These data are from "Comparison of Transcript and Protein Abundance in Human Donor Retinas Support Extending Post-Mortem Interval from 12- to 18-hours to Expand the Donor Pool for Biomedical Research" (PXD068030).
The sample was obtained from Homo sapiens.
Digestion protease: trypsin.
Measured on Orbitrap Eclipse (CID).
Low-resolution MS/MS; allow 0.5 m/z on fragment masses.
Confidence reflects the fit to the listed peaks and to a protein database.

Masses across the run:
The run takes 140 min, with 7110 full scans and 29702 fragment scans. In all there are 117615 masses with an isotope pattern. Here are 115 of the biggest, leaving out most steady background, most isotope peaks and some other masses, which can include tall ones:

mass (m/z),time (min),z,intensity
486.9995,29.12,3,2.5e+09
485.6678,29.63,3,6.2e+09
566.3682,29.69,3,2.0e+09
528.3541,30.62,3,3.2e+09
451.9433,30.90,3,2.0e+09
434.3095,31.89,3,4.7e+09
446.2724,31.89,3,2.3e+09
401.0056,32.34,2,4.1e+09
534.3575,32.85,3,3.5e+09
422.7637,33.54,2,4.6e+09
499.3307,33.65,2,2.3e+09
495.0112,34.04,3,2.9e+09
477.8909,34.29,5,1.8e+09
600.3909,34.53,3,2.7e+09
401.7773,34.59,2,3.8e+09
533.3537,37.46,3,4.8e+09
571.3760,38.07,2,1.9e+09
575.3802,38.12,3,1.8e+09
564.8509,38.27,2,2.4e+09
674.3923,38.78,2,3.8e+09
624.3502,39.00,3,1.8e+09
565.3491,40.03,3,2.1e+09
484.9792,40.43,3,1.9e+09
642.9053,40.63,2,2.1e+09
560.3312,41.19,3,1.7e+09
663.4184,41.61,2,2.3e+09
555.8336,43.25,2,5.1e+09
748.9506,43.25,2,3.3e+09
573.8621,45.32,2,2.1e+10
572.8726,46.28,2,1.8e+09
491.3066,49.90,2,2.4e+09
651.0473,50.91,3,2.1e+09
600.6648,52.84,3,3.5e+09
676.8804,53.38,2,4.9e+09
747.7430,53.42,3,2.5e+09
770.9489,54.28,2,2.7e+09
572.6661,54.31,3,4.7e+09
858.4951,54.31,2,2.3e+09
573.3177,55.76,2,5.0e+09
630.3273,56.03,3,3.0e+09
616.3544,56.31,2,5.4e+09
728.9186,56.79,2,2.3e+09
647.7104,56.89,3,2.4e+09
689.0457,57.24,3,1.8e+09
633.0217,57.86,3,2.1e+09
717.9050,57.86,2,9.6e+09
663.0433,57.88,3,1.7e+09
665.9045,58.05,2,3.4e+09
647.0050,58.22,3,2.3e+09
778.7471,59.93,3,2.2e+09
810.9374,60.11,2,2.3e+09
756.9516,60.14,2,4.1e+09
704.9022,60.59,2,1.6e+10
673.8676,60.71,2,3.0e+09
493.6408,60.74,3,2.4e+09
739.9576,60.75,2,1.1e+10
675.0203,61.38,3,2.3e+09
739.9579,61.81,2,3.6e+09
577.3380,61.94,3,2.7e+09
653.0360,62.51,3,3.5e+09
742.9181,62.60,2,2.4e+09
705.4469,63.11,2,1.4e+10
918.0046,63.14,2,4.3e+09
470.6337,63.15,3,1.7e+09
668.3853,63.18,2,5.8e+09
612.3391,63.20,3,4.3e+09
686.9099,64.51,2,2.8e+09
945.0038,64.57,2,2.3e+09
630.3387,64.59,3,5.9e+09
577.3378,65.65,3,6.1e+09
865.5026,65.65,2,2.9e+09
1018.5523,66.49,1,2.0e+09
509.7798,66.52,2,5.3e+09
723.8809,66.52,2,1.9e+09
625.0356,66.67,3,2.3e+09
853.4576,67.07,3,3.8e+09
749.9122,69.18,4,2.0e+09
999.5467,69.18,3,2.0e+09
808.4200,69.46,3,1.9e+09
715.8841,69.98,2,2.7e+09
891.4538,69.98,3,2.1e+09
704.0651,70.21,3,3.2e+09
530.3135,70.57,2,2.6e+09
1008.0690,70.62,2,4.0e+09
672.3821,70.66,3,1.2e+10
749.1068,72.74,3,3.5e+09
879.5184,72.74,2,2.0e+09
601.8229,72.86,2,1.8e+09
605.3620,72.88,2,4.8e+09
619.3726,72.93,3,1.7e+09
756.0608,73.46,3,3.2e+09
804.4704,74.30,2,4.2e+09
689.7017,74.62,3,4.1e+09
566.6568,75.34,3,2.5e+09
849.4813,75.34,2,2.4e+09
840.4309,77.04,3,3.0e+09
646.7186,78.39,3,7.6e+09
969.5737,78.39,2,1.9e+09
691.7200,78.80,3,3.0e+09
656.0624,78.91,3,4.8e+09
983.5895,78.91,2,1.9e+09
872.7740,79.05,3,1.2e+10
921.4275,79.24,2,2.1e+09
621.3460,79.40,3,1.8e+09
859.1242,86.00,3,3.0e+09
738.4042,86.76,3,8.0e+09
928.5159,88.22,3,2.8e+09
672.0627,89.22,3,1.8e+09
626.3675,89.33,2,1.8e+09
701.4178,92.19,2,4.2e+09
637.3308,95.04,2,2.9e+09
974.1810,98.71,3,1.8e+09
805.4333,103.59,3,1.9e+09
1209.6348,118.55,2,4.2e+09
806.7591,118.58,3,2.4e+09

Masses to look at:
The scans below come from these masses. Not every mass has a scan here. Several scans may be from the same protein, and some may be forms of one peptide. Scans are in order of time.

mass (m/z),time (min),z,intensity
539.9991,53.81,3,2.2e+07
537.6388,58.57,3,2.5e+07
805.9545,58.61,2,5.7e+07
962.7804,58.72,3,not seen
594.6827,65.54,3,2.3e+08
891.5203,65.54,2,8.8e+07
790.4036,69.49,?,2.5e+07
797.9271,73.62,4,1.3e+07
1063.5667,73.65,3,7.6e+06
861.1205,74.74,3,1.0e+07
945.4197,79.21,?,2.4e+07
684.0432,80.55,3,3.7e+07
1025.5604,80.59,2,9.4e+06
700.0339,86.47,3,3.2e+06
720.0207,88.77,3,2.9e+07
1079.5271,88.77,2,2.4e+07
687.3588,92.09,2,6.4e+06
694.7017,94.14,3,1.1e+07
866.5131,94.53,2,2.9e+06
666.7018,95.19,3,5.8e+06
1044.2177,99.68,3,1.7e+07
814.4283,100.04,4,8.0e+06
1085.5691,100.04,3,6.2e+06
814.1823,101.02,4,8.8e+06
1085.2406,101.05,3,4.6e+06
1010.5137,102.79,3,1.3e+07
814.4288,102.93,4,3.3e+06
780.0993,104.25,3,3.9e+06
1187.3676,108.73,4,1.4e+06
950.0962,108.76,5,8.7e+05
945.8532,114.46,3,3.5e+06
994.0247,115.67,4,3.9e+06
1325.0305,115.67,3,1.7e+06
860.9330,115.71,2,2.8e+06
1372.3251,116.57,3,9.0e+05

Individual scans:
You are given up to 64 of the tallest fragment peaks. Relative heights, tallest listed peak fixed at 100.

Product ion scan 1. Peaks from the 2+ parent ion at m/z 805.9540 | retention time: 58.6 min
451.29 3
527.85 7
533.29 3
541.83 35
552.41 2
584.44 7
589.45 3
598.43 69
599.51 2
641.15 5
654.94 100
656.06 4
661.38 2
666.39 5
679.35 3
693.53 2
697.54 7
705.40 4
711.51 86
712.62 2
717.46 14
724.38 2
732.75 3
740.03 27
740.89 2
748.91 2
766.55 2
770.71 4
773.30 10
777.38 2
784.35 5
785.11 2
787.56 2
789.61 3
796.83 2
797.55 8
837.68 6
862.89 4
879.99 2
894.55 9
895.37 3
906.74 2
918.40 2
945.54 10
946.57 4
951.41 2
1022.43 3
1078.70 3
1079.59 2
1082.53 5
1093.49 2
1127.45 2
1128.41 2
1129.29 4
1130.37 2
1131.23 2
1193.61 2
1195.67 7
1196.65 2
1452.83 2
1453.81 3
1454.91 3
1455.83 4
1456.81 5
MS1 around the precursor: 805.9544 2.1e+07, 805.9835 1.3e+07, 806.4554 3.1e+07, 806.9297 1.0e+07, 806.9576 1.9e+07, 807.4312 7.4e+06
Sequences that fit: {"[+304.2071]-QVGQPMHIIIGN": "firm"}
Identified fragments: b7++ 541.83, b3 589.45, b8++ 598.43, b9++ 654.94, y6 666.39, b10++ 711.51, b4 717.46, b11++ 740.03, y8 894.55, y8 isotope 895.37, b6 945.54, b6 isotope 946.57, b7 1082.53, b8 1195.67, b8 isotope 1196.65

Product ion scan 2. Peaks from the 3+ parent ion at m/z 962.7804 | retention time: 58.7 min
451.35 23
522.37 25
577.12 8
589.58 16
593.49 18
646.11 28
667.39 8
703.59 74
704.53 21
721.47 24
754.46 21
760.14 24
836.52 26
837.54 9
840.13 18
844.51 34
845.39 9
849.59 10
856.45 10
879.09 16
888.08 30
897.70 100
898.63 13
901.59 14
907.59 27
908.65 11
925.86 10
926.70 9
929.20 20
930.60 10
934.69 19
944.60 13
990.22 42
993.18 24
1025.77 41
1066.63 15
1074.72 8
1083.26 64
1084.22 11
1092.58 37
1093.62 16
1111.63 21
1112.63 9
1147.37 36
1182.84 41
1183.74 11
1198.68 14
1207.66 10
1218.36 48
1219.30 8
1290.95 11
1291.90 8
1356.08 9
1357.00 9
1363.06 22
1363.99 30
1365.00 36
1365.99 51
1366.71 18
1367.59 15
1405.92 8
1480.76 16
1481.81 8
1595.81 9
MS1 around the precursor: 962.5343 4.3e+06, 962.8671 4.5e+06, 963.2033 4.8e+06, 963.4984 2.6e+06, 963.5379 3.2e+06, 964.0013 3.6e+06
Sequences that fit: {"[+304.2071]-EAGMYHC[+57.0215]VC[+57.0215]C[+57.0215]DSPLFSSEK[+304.2071] via the M+1 peak": "firm"}
Identified fragments: y1 451.35, y3 667.39, y4 754.46, b11++ 844.51, b5 856.45, b12-H2O++ 879.09, b12++ 888.08, y5 901.59, b14++ 993.18, b15++ 1066.63, y7 1111.63, y7 isotope 1112.63, y8 1198.68, b18++ 1218.36

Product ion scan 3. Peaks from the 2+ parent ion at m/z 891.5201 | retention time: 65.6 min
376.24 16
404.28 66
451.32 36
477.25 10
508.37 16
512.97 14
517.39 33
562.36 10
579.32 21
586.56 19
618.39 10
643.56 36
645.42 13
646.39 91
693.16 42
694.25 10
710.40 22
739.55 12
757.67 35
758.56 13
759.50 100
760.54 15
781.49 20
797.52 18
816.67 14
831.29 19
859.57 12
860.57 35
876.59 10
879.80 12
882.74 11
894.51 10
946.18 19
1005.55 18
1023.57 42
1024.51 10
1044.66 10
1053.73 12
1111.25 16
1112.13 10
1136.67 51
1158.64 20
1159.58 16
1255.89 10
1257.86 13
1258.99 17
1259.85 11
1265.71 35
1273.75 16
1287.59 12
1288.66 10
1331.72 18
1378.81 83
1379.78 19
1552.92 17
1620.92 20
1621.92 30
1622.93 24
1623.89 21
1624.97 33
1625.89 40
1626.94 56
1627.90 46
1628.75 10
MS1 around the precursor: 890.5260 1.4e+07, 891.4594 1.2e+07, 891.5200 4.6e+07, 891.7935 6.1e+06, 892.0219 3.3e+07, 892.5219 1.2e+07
Sequences that fit: {"[+304.2071]-VLELEPSMQK[+304.2071]": "firm"}
Identified fragments: a1 376.24, b1 404.28, y1 451.32, b2 517.39, y2-NH3 562.36, y2 579.32, a3 618.39, b3 646.39, y3 710.40, b4 759.50, b4 isotope 760.54, y4 797.52, precursor-H2O++ 882.74, y5 894.51, y6-H2O 1005.55, y6 1023.57, y6 isotope 1024.51, a7 1044.66, y7 1136.67, y8 1265.71, b9 1331.72, y9 1378.81, y9 isotope 1379.78

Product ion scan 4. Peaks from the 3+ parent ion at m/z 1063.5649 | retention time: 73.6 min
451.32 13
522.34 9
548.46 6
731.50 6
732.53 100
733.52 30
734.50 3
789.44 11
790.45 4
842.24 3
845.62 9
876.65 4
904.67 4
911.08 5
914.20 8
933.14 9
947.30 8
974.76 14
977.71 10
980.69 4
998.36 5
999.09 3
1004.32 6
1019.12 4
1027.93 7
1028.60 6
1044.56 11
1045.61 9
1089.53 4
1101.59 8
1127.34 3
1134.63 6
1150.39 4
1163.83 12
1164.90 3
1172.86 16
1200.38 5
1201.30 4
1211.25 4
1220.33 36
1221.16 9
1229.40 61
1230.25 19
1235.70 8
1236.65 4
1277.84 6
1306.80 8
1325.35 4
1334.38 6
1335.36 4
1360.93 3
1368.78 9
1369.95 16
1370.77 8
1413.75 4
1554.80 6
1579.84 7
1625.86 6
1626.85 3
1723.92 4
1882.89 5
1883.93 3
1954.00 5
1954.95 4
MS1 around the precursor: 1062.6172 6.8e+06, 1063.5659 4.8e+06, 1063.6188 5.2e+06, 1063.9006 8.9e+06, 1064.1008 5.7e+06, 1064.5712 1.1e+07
Sequences that fit: {"[+304.2071]-GQAGGGGPGTGPGLGEAGSLATC[+57.0215]ELPLAK[+304.2071]": "firm"}
Identified fragments: y1 451.32, y2 522.34, y4 732.53, y4 isotope 733.52, b7 789.44, b7 isotope 790.45, y5 845.62, b19-H2O++ 876.65, y15++ 911.08, b20-H2O++ 933.14, y6 974.76, b21++ 977.71, b22-H2O++ 1019.12, b10 or y18++ 1044.56, b11 1101.59, y7 1134.63, b24-H2O++ 1163.83, b24++ 1172.86, b25-H2O++ or y23-H2O++ 1220.33, y23++ or b25++ 1229.40, y8 1235.70, y8 isotope 1236.65, y9 1306.80, b27-H2O++ 1325.35, b27++ 1334.38, b14 1368.78, b28++ 1369.95, b16 1554.80, b17 1625.86, b17 isotope 1626.85, b20 1882.89, b20 isotope 1883.93, b21 1954.00, b21 isotope 1954.95

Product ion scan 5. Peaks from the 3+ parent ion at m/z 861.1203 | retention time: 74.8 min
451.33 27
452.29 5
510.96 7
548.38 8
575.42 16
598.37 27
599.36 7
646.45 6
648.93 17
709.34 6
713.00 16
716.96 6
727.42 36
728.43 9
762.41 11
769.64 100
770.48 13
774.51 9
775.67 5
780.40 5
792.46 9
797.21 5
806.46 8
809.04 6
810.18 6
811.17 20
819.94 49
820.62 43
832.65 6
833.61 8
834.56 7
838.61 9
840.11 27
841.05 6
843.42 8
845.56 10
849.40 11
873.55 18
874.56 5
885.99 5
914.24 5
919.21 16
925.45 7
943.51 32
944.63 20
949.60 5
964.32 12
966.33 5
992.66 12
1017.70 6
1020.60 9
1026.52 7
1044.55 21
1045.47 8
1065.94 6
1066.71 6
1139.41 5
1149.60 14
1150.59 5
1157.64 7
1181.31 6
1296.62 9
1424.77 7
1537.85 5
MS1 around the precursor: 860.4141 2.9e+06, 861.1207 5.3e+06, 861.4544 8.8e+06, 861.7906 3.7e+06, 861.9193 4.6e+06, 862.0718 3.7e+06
Sequences that fit: {"[+304.2071]-QNVQVFEFQLTSEEM[+15.9949]K[+304.2071]": "firm"}
Identified fragments: y1 451.33, y1 isotope 452.29, b7++ 575.42, y2 598.37, y2 isotope 599.36, b3 646.45, b8++ 648.93, y3-H2O 709.34, b9++ 713.00, y9++ 716.96, y3 727.42, y3 isotope 728.43, b10++ 769.64, b4 774.51, b4 isotope 775.67, b11-H2O++ 811.17, b11++ 819.94, a5 845.56, b5 873.55, b5 isotope 874.56, b13-H2O++ 919.21, y5-H2O 925.45, y5 943.51, y5 isotope 944.63, b14++ 992.66, b6 1020.60, y6-H2O 1026.52, y6 1044.55, y6 isotope 1045.47, b7 1149.60, b7 isotope 1150.59, y7 1157.64, b8 1296.62, b9 1424.77, b10 1537.85

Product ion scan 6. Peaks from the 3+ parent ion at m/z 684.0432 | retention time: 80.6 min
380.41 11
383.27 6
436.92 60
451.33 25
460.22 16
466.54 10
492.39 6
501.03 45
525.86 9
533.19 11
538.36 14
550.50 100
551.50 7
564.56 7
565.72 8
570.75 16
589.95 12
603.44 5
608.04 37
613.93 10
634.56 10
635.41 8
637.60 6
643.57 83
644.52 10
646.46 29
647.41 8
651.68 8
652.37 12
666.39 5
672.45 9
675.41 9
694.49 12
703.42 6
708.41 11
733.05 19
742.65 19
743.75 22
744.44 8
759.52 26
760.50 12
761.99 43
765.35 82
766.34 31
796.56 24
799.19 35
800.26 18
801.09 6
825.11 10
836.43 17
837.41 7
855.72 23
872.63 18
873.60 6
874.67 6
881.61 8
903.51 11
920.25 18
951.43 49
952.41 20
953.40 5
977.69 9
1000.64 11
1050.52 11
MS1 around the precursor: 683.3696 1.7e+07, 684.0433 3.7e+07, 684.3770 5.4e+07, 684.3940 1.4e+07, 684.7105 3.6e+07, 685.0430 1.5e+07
Sequences that fit: {"[+304.2071]-VIELLQVDAPSDYQR": "firm"}
Identified fragments: y6++ 383.27, b5++ 436.92, b6++ 501.03, y9++ 525.86, b7++ 550.50, y10++ 589.95, b8++ 608.04, b9-H2O++ 634.56, b9++ 643.57, b3 or y11++ 646.46, b4 759.52, b4 isotope 760.50, y6 765.35, y6 isotope 766.34, y7 836.43, y7 isotope 837.41, b5 872.63, b5 isotope 873.60, y8 951.43, y8 isotope 952.41, b6 1000.64, y9 1050.52

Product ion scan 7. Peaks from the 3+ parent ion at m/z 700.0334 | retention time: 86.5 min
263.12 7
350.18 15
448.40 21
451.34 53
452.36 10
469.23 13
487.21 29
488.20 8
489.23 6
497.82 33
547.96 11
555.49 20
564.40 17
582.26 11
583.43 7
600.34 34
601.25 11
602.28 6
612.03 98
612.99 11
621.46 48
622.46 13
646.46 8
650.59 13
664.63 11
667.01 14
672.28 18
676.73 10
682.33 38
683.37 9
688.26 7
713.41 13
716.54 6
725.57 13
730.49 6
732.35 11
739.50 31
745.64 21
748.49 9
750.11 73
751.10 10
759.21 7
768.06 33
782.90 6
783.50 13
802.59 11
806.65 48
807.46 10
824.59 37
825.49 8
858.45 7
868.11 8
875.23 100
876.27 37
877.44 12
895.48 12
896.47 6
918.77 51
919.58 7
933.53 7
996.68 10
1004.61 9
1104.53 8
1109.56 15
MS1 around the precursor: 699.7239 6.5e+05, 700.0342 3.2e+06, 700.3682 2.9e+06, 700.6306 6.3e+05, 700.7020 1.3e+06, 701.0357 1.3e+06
Sequences that fit: {"[+304.2071]-AQLDYVDLYLIHSPM[+15.9949]": "firm"}
Identified fragments: y2 263.12, y3 350.18, b5++ 448.40, y4-H2O 469.23, y4 487.21, y4 isotope 488.20, b6++ 497.82, b7++ 555.49, y5-H2O 582.26, y5 600.34, y5 isotope 601.25, b8++ 612.03, y6 713.41, b4 or y12-H2O++ 732.35, b10++ 750.11, b11++ 806.65, y7-H2O 858.45, b12++ 875.23, b5 895.48, b5 isotope 896.47, b13++ 918.77, y9 1104.53, b7 1109.56

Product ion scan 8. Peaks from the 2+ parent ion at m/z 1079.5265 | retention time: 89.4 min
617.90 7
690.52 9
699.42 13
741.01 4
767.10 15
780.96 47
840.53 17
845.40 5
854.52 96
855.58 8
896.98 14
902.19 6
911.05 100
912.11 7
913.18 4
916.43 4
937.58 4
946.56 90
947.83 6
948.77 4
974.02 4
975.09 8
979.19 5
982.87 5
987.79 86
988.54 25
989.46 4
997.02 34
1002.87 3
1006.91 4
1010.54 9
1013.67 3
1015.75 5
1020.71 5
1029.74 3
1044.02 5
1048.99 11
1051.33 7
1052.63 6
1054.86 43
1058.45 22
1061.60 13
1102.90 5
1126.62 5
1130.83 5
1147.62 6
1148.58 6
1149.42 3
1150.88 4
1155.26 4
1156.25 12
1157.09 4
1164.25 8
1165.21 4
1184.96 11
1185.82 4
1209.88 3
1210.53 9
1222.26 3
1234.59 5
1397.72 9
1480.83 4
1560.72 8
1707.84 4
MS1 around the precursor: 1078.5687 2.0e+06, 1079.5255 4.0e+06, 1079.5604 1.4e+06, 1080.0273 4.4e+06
Sequences that fit: {"[+304.2071]-LQEGYDHSYYFIATF": "firm"}
Identified fragments: b9-H2O++ 690.52, b9++ 699.42, b10++ 780.96, b11++ 854.52, b12++ 911.05, b13++ 946.56, b14++ 997.02, b6 1010.54, b7 1147.62, b8 1234.59, b9 1397.72, b10 1560.72, b11 1707.84

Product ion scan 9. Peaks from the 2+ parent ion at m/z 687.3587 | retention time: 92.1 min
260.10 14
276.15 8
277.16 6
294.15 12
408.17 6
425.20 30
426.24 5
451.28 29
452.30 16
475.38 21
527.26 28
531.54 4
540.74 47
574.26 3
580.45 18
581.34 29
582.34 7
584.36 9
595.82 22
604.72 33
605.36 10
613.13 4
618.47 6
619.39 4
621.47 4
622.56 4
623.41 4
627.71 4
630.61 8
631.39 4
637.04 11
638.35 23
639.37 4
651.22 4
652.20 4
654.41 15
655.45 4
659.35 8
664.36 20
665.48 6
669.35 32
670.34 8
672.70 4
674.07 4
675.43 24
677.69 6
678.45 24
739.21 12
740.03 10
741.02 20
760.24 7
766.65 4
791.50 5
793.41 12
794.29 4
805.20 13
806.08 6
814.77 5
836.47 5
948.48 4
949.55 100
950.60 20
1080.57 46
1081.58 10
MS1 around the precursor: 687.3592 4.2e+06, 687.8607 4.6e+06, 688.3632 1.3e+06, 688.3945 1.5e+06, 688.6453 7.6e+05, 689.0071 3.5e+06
Sequences that fit: {"[+304.2071]-FETPGIMQF": "firm"}
Identified fragments: y2-H2O 276.15, y2 294.15, y3-NH3 408.17, y3 425.20, y3 isotope 426.24, b1 452.30, b2 581.34, b2 isotope 582.34, a3 654.41, b3-H2O 664.36, b3-H2O isotope 665.48, y6-NH3 675.43, precursor-H2O++ 678.45, y7 793.41, y7 isotope 794.29, b5 836.47, b6 949.55, b6 isotope 950.60, b7 1080.57, b7 isotope 1081.58

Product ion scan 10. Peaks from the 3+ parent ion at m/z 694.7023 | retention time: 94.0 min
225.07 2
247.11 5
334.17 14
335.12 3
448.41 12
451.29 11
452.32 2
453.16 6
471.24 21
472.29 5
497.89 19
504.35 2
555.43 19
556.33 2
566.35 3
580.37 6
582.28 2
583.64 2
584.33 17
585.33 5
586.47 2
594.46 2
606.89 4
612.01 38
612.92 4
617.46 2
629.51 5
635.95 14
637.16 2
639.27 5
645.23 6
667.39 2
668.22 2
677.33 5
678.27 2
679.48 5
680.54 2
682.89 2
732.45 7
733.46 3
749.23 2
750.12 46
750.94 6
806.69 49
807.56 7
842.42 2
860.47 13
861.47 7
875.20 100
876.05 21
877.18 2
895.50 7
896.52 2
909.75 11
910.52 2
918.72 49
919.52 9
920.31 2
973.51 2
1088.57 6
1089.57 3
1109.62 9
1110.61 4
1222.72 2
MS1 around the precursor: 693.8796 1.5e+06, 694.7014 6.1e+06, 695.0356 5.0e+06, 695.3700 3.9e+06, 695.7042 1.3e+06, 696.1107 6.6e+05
Against scan 7, this peptide measures about 15.99 Da lighter. Recurring here: scan 7's b6++, b7, b7++, b8++, b10++, b11++, b12++ and b13++. Shifted by that mass: scan 7's y2 to 247.11, y3 to 334.17, y4 to 471.24, y5 to 584.33, y9 to 1088.57.
Sequences that fit: {"[+304.2071]-AQLDYVDLYLIHSPM": "firm"}
Identified fragments: y2 247.11, y3 334.17, b5++ 448.41, y4-H2O 453.16, y4 471.24, y4 isotope 472.29, b6++ 497.89, b2 504.35, b7++ 555.43, y5-H2O 566.35, y5 584.33, b8++ 612.01, b3 617.46, y6-H2O 679.48, y6-H2O isotope 680.54, b4 732.45, b10++ 750.12, b11++ 806.69, y7-H2O 842.42, y7 860.47, y7 isotope 861.47, b12++ 875.20, b5 895.50, b5 isotope 896.52, b13-H2O++ 909.75, b13++ 918.72, y8 973.51, y9 1088.57, y9 isotope 1089.57, b7 1109.62, b7 isotope 1110.61, b8 1222.72

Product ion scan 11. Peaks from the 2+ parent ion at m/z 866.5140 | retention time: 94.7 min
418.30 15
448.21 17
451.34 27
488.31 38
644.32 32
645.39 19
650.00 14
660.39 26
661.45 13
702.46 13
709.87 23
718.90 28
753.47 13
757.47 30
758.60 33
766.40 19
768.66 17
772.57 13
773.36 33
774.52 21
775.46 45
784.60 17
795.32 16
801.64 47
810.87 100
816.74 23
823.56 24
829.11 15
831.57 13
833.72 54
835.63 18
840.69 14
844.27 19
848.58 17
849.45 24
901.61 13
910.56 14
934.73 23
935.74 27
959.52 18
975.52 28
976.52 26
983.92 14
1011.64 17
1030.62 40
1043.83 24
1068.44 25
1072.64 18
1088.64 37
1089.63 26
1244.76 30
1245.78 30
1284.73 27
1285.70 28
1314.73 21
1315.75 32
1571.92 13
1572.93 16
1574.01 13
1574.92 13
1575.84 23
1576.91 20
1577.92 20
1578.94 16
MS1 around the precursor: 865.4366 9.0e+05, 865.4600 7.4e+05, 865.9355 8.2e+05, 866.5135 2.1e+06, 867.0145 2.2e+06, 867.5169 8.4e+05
Sequences that fit: {"[+304.2071]-LLELQEVDSLLR": "good"}
Identified fragments: b1 418.30, y4 488.31, b3 660.39, b3 isotope 661.45, y6 702.46, b4 773.36, b4 isotope 774.52, y7 831.57, b5 901.61, y8 959.52, b6 1030.62, y9 1072.64, b8 1244.76, y11 1314.73

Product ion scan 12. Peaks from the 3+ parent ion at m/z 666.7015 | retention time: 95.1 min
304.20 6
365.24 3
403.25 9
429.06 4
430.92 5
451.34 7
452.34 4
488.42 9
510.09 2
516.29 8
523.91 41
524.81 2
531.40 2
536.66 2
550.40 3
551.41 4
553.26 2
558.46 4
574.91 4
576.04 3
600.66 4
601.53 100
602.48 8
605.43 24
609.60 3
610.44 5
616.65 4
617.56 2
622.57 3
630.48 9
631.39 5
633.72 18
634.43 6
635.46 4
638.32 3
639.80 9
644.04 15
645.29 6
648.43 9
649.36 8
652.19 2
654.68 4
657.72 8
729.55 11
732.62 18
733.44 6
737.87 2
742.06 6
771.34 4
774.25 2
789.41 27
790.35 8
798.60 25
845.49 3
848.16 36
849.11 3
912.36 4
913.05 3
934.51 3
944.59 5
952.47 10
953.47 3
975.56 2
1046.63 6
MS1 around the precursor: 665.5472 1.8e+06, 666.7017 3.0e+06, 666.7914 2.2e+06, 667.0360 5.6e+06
Sequences that fit: {"[+304.2071]-IIVVMDAYGSELVER": "firm"}
Identified fragments: y2 304.20, y3 403.25, b6++ 488.42, y4 516.29, b7++ 523.91, b2 531.40, b8++ 605.43, b3 630.48, b3 isotope 631.39, b9++ 633.72, b4 729.55, y7 789.41, y7 isotope 790.35, b12++ 798.60, b13++ 848.16, y8 952.47, y8 isotope 953.47, b6 975.56, b7 1046.63

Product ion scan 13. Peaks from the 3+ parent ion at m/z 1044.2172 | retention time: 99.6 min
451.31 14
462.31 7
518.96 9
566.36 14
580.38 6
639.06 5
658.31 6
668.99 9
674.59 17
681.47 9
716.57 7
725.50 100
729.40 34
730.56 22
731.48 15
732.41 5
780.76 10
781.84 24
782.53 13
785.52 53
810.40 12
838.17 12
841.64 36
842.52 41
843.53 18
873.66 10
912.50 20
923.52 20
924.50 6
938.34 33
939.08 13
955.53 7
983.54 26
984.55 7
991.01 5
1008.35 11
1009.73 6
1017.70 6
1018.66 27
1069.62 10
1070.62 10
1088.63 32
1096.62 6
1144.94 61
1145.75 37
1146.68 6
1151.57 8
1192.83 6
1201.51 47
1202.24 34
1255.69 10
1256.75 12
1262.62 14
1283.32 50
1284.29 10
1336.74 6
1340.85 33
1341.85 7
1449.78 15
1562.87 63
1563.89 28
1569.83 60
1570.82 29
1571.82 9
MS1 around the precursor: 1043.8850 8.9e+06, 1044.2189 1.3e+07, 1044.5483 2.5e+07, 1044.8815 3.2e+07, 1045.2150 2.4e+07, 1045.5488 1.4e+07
Sequences that fit: {"[+304.2071]-VHTVEDYQ[+0.9840]AIVDAEWNILYDK[+304.2071]": "tentative", "[+304.2071]-VHTVEDYQAIVDAEWN[+0.9840]ILYDK[+304.2071]": "speculative"}
Positional isomers that this scan does not fully resolve.
Identified fragments under the best match: y1 451.31, y2 566.36, y3 729.40, b11++ 780.76, y4 842.52, y4 isotope 843.53, b14++ 938.34, y5 955.53, y6 1069.62, b16++ 1088.63, b17++ 1144.94, b18-H2O++ 1192.83, b18++ 1201.51, y7 1255.69, b19++ 1283.32, b20++ 1340.85

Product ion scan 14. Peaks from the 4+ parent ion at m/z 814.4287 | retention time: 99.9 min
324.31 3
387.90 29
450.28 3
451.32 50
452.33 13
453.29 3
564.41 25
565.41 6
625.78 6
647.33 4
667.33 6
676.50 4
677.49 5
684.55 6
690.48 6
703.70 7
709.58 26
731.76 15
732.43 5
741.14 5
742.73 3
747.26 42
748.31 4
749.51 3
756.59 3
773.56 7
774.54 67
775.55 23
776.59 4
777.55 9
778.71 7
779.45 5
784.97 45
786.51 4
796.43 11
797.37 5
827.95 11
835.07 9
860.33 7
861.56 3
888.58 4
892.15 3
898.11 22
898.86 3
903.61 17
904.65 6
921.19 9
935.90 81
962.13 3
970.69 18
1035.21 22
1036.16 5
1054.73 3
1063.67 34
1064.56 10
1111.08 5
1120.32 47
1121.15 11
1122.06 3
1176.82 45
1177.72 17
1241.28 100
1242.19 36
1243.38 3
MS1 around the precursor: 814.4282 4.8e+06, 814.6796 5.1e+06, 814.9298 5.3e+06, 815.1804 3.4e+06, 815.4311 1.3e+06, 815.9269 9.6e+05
Sequences that fit: {"[+304.2071]-YDAMALGNHEFDN[+0.9840]GVEGLIEPLLK[+304.2071]": "good"}
Identified fragments: y4++ 387.90, y1 451.32, y1 isotope 452.33, y2 564.41, y3 677.49, y4 774.54, y4 isotope 775.55, b11++ 777.55, b12++ 835.07, y5 903.61, y5 isotope 904.65, b14++ 921.19, b15++ 970.69, b16++ 1035.21, b17++ 1063.67, b18++ 1120.32, b19++ 1176.82, b20++ 1241.28

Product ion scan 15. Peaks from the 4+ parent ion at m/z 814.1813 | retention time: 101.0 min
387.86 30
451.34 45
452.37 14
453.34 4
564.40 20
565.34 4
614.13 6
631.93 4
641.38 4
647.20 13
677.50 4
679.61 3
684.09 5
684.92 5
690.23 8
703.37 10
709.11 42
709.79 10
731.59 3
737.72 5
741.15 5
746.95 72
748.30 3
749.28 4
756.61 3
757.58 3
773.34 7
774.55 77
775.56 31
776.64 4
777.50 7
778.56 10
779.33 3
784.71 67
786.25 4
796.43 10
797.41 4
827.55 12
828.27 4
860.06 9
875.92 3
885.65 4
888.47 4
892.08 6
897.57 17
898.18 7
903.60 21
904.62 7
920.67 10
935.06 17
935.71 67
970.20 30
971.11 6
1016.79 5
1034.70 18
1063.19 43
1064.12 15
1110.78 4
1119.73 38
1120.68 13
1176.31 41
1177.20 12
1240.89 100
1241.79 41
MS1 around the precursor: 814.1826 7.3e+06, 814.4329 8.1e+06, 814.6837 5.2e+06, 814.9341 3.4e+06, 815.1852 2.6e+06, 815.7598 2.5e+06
Against scan 14, the neutral mass is about 0.99 Da lighter. The peaks in common include scan 14's b17++, b20++, y1, y2, y3, y4, y4++ and y5.
Sequences that fit: {"[+304.2071]-YDAMALGNHEFDNGVEGLIEPLLK[+304.2071]": "firm"}
Identified fragments: y4++ 387.86, y1 451.34, y1 isotope 452.37, y2 564.40, y3 677.50, y4 774.55, y4 isotope 775.56, b11++ 777.50, b13++ 892.08, y5 903.60, y5 isotope 904.62, b14++ 920.67, b15++ 970.20, y6 1016.79, b16++ 1034.70, b17++ 1063.19, b18++ 1119.73, b19++ 1176.31, b20++ 1240.89

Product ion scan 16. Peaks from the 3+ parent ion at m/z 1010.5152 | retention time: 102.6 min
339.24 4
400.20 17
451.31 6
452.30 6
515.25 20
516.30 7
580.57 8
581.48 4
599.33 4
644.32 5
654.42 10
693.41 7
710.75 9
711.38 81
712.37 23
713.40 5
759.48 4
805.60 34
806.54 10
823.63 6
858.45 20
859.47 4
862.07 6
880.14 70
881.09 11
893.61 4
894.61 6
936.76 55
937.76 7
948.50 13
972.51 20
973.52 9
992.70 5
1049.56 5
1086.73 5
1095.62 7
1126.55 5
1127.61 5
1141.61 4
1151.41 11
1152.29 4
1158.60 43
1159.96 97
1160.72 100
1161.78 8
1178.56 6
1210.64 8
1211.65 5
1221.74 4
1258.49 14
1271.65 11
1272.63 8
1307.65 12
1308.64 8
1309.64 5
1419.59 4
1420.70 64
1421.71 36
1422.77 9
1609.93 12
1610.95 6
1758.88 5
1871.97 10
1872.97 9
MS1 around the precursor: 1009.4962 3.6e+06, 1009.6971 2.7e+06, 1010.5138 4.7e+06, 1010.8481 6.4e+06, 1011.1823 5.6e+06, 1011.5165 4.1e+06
Sequences that fit: {"[+304.2071]-MYSYVTEELPQLIN[+0.9840]ANFPVDPQR": "tentative", "[+304.2071]-MYSYVTEELPQLINAN[+0.9840]FPVDPQR": "speculative"}
Positional isomers that this scan does not fully resolve.
Identified fragments under the best match: y3 400.20, y4 515.25, y4 isotope 516.30, b2 599.33, b8++ 654.42, y6 711.38, y6 isotope 712.37, y14++ 805.60, b11++ 823.63, y7 858.45, y7 isotope 859.47, y15++ 862.07, b12++ 880.14, b13++ 936.76, b5 948.50, y8 972.51, y8 isotope 973.52, b6 1049.56, b16++ 1086.73, y10-NH3 1141.61, y10 1158.60, b17++ 1159.96, b7 1178.56, b19++ 1258.49, y11 1271.65, y11 isotope 1272.63, b8 1307.65, b8 isotope 1308.64, b9 1420.70, b9 isotope 1421.71, y14 1609.93, y14 isotope 1610.95, b12 1758.88, b13 1871.97, b13 isotope 1872.97

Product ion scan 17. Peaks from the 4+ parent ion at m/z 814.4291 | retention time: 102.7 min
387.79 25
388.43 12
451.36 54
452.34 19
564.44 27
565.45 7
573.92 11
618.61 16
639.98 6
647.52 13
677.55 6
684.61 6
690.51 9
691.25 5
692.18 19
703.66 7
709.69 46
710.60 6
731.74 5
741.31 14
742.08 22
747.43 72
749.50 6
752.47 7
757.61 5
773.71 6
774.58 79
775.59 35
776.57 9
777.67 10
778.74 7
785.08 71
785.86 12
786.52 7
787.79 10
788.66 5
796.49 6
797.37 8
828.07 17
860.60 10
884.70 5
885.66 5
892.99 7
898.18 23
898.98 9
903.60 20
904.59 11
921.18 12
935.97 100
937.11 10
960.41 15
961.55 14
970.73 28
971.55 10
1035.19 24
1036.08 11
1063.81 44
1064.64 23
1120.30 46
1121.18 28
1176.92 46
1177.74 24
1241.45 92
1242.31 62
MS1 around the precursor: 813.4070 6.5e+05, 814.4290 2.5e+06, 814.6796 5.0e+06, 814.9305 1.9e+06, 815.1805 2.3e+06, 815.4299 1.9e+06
Same precursor as scan 14, but 3 min later. Shared peaks include scan 14's b19++, b20++, y1, y2, y3, y4, y4++ and y5.
Sequences that fit: {"[+304.2071]-YDAMALGNHEFDN[+0.9840]GVEGLIEPLLK[+304.2071]": "fair", "[+304.2071]-YDAMALGN[+0.9840]HEFDNGVEGLIEPLLK[+304.2071]": "speculative"}
Positional isomers that this scan does not fully resolve.
Identified fragments under the best match: y4++ 387.79, y1 451.36, y1 isotope 452.34, y2 564.44, y3 677.55, y4-NH3 757.61, y4 774.58, y4 isotope 775.59, b11++ 777.67, y5 903.60, y5 isotope 904.59, b14++ 921.18, b15++ 970.73, b16++ 1035.19, b17++ 1063.81, b18++ 1120.30, b19++ 1176.92, b20++ 1241.45

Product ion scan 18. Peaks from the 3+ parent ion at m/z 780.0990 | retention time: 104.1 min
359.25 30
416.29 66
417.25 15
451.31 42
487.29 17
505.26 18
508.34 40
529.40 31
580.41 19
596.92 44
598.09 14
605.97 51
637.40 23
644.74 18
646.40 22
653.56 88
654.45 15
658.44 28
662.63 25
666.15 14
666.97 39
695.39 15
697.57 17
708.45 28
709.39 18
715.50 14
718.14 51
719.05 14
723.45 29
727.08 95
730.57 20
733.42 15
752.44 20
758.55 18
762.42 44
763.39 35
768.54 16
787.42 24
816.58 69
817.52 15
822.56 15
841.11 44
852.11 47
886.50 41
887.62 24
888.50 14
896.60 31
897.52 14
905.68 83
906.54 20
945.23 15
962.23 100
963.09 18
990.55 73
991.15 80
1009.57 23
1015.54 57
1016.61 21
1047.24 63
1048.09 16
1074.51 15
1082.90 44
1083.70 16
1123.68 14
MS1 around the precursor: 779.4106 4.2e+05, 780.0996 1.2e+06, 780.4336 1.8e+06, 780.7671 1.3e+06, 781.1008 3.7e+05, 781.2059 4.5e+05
Sequences that fit: {"[+304.2071]-EVLSYLNSLEVEELGLAR": "firm"}
Identified fragments: y3 359.25, y4 416.29, y4 isotope 417.25, a2 or b6++ 505.26, y9++ 508.34, y5 529.40, b3 646.40, b9-H2O++ 653.56, y6 658.44, b9++ 662.63, b4-H2O 715.50, b10-H2O++ 718.14, b10++ 727.08, b4 733.42, y7 787.42, b12++ 841.11, y8 886.50, y8 isotope 887.62, b5 or b13-H2O++ 896.60, b13++ 905.68, b14++ 962.23, b15++ 990.55, b6 1009.57, y9 1015.54, y9 isotope 1016.61, b16++ 1047.24, b17++ 1082.90, b7 1123.68

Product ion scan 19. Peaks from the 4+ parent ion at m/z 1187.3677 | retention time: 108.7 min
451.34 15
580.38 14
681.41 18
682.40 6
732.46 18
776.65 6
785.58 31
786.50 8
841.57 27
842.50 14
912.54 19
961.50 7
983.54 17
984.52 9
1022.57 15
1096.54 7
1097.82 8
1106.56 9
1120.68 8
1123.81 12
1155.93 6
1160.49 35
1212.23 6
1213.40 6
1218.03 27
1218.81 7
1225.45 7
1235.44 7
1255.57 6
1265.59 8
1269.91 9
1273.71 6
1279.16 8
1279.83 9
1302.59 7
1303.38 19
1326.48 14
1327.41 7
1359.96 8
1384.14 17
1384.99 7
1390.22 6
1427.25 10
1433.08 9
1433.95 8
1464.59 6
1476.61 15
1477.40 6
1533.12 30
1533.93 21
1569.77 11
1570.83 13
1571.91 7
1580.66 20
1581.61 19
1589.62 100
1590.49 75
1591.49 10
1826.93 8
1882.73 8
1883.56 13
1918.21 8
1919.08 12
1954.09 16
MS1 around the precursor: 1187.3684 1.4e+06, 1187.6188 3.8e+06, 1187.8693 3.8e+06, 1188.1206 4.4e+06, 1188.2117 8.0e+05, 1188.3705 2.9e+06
Sequences that fit: {"SYPGSQLDILIDQGK[+304.2071]DDQFLLDGQLLPDNFIAAC[+57.0215]TEK[+304.2071]": "firm"}
Identified fragments: y1 451.34, y2 580.38, y3 681.41, y3 isotope 682.40, y11++ 785.58, y4 841.57, y4 isotope 842.50, y5 912.54, b9 961.50, y6 983.54, y6 isotope 984.52, y7 1096.54, y24+++ 1106.56, b19++ 1213.40, y19++ 1235.44, b20++ 1269.91, b12 1302.59, b21++ 1326.48, b22++ 1384.14, b24++ 1476.61, b25++ 1533.12, y11 1569.77, y11 isotope 1570.83, b26++ 1589.62, b31++ 1882.73, b32++ 1918.21

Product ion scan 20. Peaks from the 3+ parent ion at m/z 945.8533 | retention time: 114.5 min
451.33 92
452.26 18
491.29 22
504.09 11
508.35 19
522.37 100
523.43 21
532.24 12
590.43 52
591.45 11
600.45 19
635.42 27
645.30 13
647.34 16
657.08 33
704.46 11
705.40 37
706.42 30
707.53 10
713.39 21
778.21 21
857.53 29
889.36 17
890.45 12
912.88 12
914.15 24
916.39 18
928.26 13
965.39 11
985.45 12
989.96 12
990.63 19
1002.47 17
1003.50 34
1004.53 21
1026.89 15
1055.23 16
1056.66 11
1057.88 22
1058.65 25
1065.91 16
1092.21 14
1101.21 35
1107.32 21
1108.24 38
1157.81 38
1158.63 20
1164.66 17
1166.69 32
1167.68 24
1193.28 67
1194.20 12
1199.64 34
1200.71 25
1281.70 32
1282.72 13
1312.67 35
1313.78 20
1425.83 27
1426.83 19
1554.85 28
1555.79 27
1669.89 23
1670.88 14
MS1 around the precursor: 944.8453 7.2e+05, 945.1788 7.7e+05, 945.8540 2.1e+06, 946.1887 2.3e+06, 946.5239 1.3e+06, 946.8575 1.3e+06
Sequences that fit: {"[+304.2071]-WVDPNSPVLLEDPVLC[+47.9847]ALAK[+304.2071]": "good"}
Identified fragments: y1 451.33, y1 isotope 452.26, b1 491.29, y2 522.37, y2 isotope 523.43, b2 590.43, b2 isotope 591.45, b8++ 600.45, y3 635.42, b9++ 657.08, b10-H2O++ 704.46, b3 705.40, b10++ 713.39, b11++ 778.21, y5 857.53, b6-H2O 985.45, b15++ 989.96, b6 1003.50, b6 isotope 1004.53, b16-H2O++ 1056.66, b16++ or y17++ 1065.91, b17-H2O++ 1092.21, b17++ 1101.21, b18++ 1157.81, y8 1166.69, y8 isotope 1167.68, b19++ 1193.28, b8 1199.64, b8 isotope 1200.71, y9 1281.70, y9 isotope 1282.72, b9 1312.67, b9 isotope 1313.78, b10 1425.83, b10 isotope 1426.83, b11 1554.85, b11 isotope 1555.79, b12 1669.89, b12 isotope 1670.88

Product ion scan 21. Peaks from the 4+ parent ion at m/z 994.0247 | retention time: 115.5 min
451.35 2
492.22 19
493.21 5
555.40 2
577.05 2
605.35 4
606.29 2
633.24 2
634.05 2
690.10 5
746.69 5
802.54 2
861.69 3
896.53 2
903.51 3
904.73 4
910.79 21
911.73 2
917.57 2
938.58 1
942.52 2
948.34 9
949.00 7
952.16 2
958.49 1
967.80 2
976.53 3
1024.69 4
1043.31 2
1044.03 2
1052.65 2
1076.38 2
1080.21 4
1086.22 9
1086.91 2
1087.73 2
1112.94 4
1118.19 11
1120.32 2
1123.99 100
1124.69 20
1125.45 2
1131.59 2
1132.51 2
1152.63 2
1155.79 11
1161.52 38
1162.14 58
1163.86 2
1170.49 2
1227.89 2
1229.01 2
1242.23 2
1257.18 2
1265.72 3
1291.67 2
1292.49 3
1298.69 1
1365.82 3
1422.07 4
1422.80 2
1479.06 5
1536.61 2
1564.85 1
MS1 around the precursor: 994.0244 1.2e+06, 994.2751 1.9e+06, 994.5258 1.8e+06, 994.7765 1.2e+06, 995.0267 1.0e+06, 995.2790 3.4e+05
Sequences that fit: {"[+304.2071]-SYPGSQLDILIDQGK[+304.2071]DDQFLLDGQLLPDNF": "good"}
Identified fragments: y4 492.22, y4 isotope 493.21, y5 605.35, y5 isotope 606.29, y8 903.51, b15++ 1112.94, a8 1124.69, y10 1131.59, b9 1265.72, b18++ 1291.67, b20++ 1422.07

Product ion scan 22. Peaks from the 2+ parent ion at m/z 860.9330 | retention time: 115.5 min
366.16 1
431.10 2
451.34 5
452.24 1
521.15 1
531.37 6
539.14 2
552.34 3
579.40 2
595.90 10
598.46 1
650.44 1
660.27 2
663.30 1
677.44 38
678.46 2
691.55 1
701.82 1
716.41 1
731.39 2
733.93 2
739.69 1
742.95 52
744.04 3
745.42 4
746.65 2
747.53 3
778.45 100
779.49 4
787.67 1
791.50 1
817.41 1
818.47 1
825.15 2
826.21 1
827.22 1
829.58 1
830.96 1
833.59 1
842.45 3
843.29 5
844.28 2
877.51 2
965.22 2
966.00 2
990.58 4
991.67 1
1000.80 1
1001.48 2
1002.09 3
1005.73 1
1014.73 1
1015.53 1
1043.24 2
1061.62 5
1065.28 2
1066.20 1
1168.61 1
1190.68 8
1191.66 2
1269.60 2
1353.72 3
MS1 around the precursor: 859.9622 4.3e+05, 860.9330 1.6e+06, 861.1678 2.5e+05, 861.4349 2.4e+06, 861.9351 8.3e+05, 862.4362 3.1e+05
Sequences that fit: {"[+304.2071]-TVDWALAEYMAF": "good"}
Identified fragments: y4 531.37, b8++ 595.90, y6 731.39, a4 778.45, b5 877.51, b6 990.58, b6 isotope 991.67, b7 1061.62, b8 1190.68, b8 isotope 1191.66, b9 1353.72

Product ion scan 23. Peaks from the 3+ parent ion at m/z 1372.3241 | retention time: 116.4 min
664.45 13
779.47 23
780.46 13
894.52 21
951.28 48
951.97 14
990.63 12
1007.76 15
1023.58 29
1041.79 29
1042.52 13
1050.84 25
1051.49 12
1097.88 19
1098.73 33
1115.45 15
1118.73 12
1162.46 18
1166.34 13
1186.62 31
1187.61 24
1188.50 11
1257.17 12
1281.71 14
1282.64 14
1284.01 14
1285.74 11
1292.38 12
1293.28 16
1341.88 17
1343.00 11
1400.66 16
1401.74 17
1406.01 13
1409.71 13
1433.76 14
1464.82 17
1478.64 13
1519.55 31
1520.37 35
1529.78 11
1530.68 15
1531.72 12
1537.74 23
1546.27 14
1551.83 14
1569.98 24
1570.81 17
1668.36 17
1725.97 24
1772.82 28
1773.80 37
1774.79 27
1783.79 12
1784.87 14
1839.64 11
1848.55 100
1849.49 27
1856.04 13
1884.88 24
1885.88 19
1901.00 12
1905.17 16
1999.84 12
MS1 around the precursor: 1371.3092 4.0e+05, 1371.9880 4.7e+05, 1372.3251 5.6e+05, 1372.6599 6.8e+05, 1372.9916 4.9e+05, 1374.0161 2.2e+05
Sequences that fit: {"[+304.2071]-DEDDDC[+57.0215]TYSYTMEGDGAPGPN[+0.9840]STVLVHK[+304.2071]K[+304.2071]": "tentative"}
Identified fragments: b3 664.45, b4 779.47, b4 isotope 780.46, b5 894.52, y14++ 1007.76, b15-H2O++ 1042.52, b15++ 1051.49, b17++ 1115.45, y8 1520.37, a12 1772.82, y28-H2O++ 1839.64, y28++ 1848.55

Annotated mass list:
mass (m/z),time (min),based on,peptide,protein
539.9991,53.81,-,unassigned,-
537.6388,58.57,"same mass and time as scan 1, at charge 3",[+304.2071]-QVGQPMHIIIGN,AIPL1
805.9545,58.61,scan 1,[+304.2071]-QVGQPMHIIIGN,AIPL1
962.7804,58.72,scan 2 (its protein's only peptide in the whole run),[+304.2071]-EAGMYHC[+57.0215]VC[+57.0215]C[+57.0215]DSPLFSSEK[+304.2071] via the M+1 peak,MSRB2 (rests on one peptide)
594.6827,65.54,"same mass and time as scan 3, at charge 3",[+304.2071]-VLELEPSMQK[+304.2071],AIPL1
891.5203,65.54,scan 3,[+304.2071]-VLELEPSMQK[+304.2071],AIPL1
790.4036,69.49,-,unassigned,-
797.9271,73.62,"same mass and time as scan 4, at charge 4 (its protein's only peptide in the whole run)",[+304.2071]-GQAGGGGPGTGPGLGEAGSLATC[+57.0215]ELPLAK[+304.2071],MSRB2 (rests on one peptide)
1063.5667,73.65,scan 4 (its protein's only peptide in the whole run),[+304.2071]-GQAGGGGPGTGPGLGEAGSLATC[+57.0215]ELPLAK[+304.2071],MSRB2 (rests on one peptide)
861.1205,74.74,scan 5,[+304.2071]-QNVQVFEFQLTSEEM[+15.9949]K[+304.2071],AKR1C1 (or a close relative)
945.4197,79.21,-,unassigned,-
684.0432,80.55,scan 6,[+304.2071]-VIELLQVDAPSDYQR,AIPL1
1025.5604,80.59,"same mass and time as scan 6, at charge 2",[+304.2071]-VIELLQVDAPSDYQR,AIPL1
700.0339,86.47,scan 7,[+304.2071]-AQLDYVDLYLIHSPM[+15.9949],AKR1C3
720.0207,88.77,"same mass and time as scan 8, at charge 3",[+304.2071]-LQEGYDHSYYFIATF,ESD
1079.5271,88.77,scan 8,[+304.2071]-LQEGYDHSYYFIATF,ESD
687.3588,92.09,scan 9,[+304.2071]-FETPGIMQF,OGDH
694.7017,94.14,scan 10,[+304.2071]-AQLDYVDLYLIHSPM,AKR1C3
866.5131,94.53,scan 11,[+304.2071]-LLELQEVDSLLR,ITGB4
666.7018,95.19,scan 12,[+304.2071]-IIVVMDAYGSELVER,ACSL1
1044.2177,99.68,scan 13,[+304.2071]-VHTVEDYQ[+0.9840]AIVDAEWNILYDK[+304.2071] (site uncertain),CCT7
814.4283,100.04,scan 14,[+304.2071]-YDAMALGNHEFDN[+0.9840]GVEGLIEPLLK[+304.2071],NT5E
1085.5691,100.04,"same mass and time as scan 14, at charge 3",[+304.2071]-YDAMALGNHEFDN[+0.9840]GVEGLIEPLLK[+304.2071],NT5E
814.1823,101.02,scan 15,[+304.2071]-YDAMALGNHEFDNGVEGLIEPLLK[+304.2071],NT5E
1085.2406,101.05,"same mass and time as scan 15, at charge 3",[+304.2071]-YDAMALGNHEFDNGVEGLIEPLLK[+304.2071],NT5E
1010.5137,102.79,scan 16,[+304.2071]-MYSYVTEELPQLIN[+0.9840]ANFPVDPQR (site uncertain),ESD
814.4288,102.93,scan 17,[+304.2071]-YDAMALGNHEFDN[+0.9840]GVEGLIEPLLK[+304.2071] (site uncertain),NT5E
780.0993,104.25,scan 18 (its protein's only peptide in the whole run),[+304.2071]-EVLSYLNSLEVEELGLAR,TSPYL5 (rests on one peptide)
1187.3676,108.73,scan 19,SYPGSQLDILIDQGK[+304.2071]DDQFLLDGQLLPDNFIAAC[+57.0215]TEK[+304.2071],ESD
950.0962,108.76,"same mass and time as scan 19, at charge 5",SYPGSQLDILIDQGK[+304.2071]DDQFLLDGQLLPDNFIAAC[+57.0215]TEK[+304.2071],ESD
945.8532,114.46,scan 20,[+304.2071]-WVDPNSPVLLEDPVLC[+47.9847]ALAK[+304.2071],AKR1C3 (or a close relative)
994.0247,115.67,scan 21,[+304.2071]-SYPGSQLDILIDQGK[+304.2071]DDQFLLDGQLLPDNF,ESD
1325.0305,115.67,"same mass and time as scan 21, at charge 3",[+304.2071]-SYPGSQLDILIDQGK[+304.2071]DDQFLLDGQLLPDNF,ESD
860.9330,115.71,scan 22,[+304.2071]-TVDWALAEYMAF,OGDH (or a close relative)
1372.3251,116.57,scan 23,[+304.2071]-DEDDDC[+57.0215]TYSYTMEGDGAPGPN[+0.9840]STVLVHK[+304.2071]K[+304.2071] (only a guess),"ITGB4, if the peptide is right"

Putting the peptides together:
- Scans 1, 3 and 6: 3 peptides of Aryl-hydrocarbon-interacting protein-like 1 (AIPL1, Q9NZN9). These scans cover residues 54-65, 150-164 and 290-299 of its 384 residues.
- Scans 2 and 4: 2 peptides of Methionine-R-sulfoxide reductase B2, mitochondrial (MSRB2, Q9Y3D2). These scans cover residues 23-51 and 84-102 of its 182 residues.
- Scans 7, 10 and 20: 2 peptides of Aldo-keto reductase family 1 member C3 (AKR1C3, P42330). These scans cover residues 106-120 and 227-246 of its 323 residues. 1 of the peptides could also come from a close relative.
- Scans 8, 16, 19 and 21: 4 peptides of S-formylglutathione hydrolase (ESD, P10768). These scans cover residues 120-142, 210-246 and 254-268 of its 282 residues.
- Scans 9 and 22: 2 peptides of 2-oxoglutarate dehydrogenase complex component E1 (OGDH, Q02218). These scans cover residues 238-246 and 650-661 of its 1023 residues. 1 of the peptides could also come from a close relative.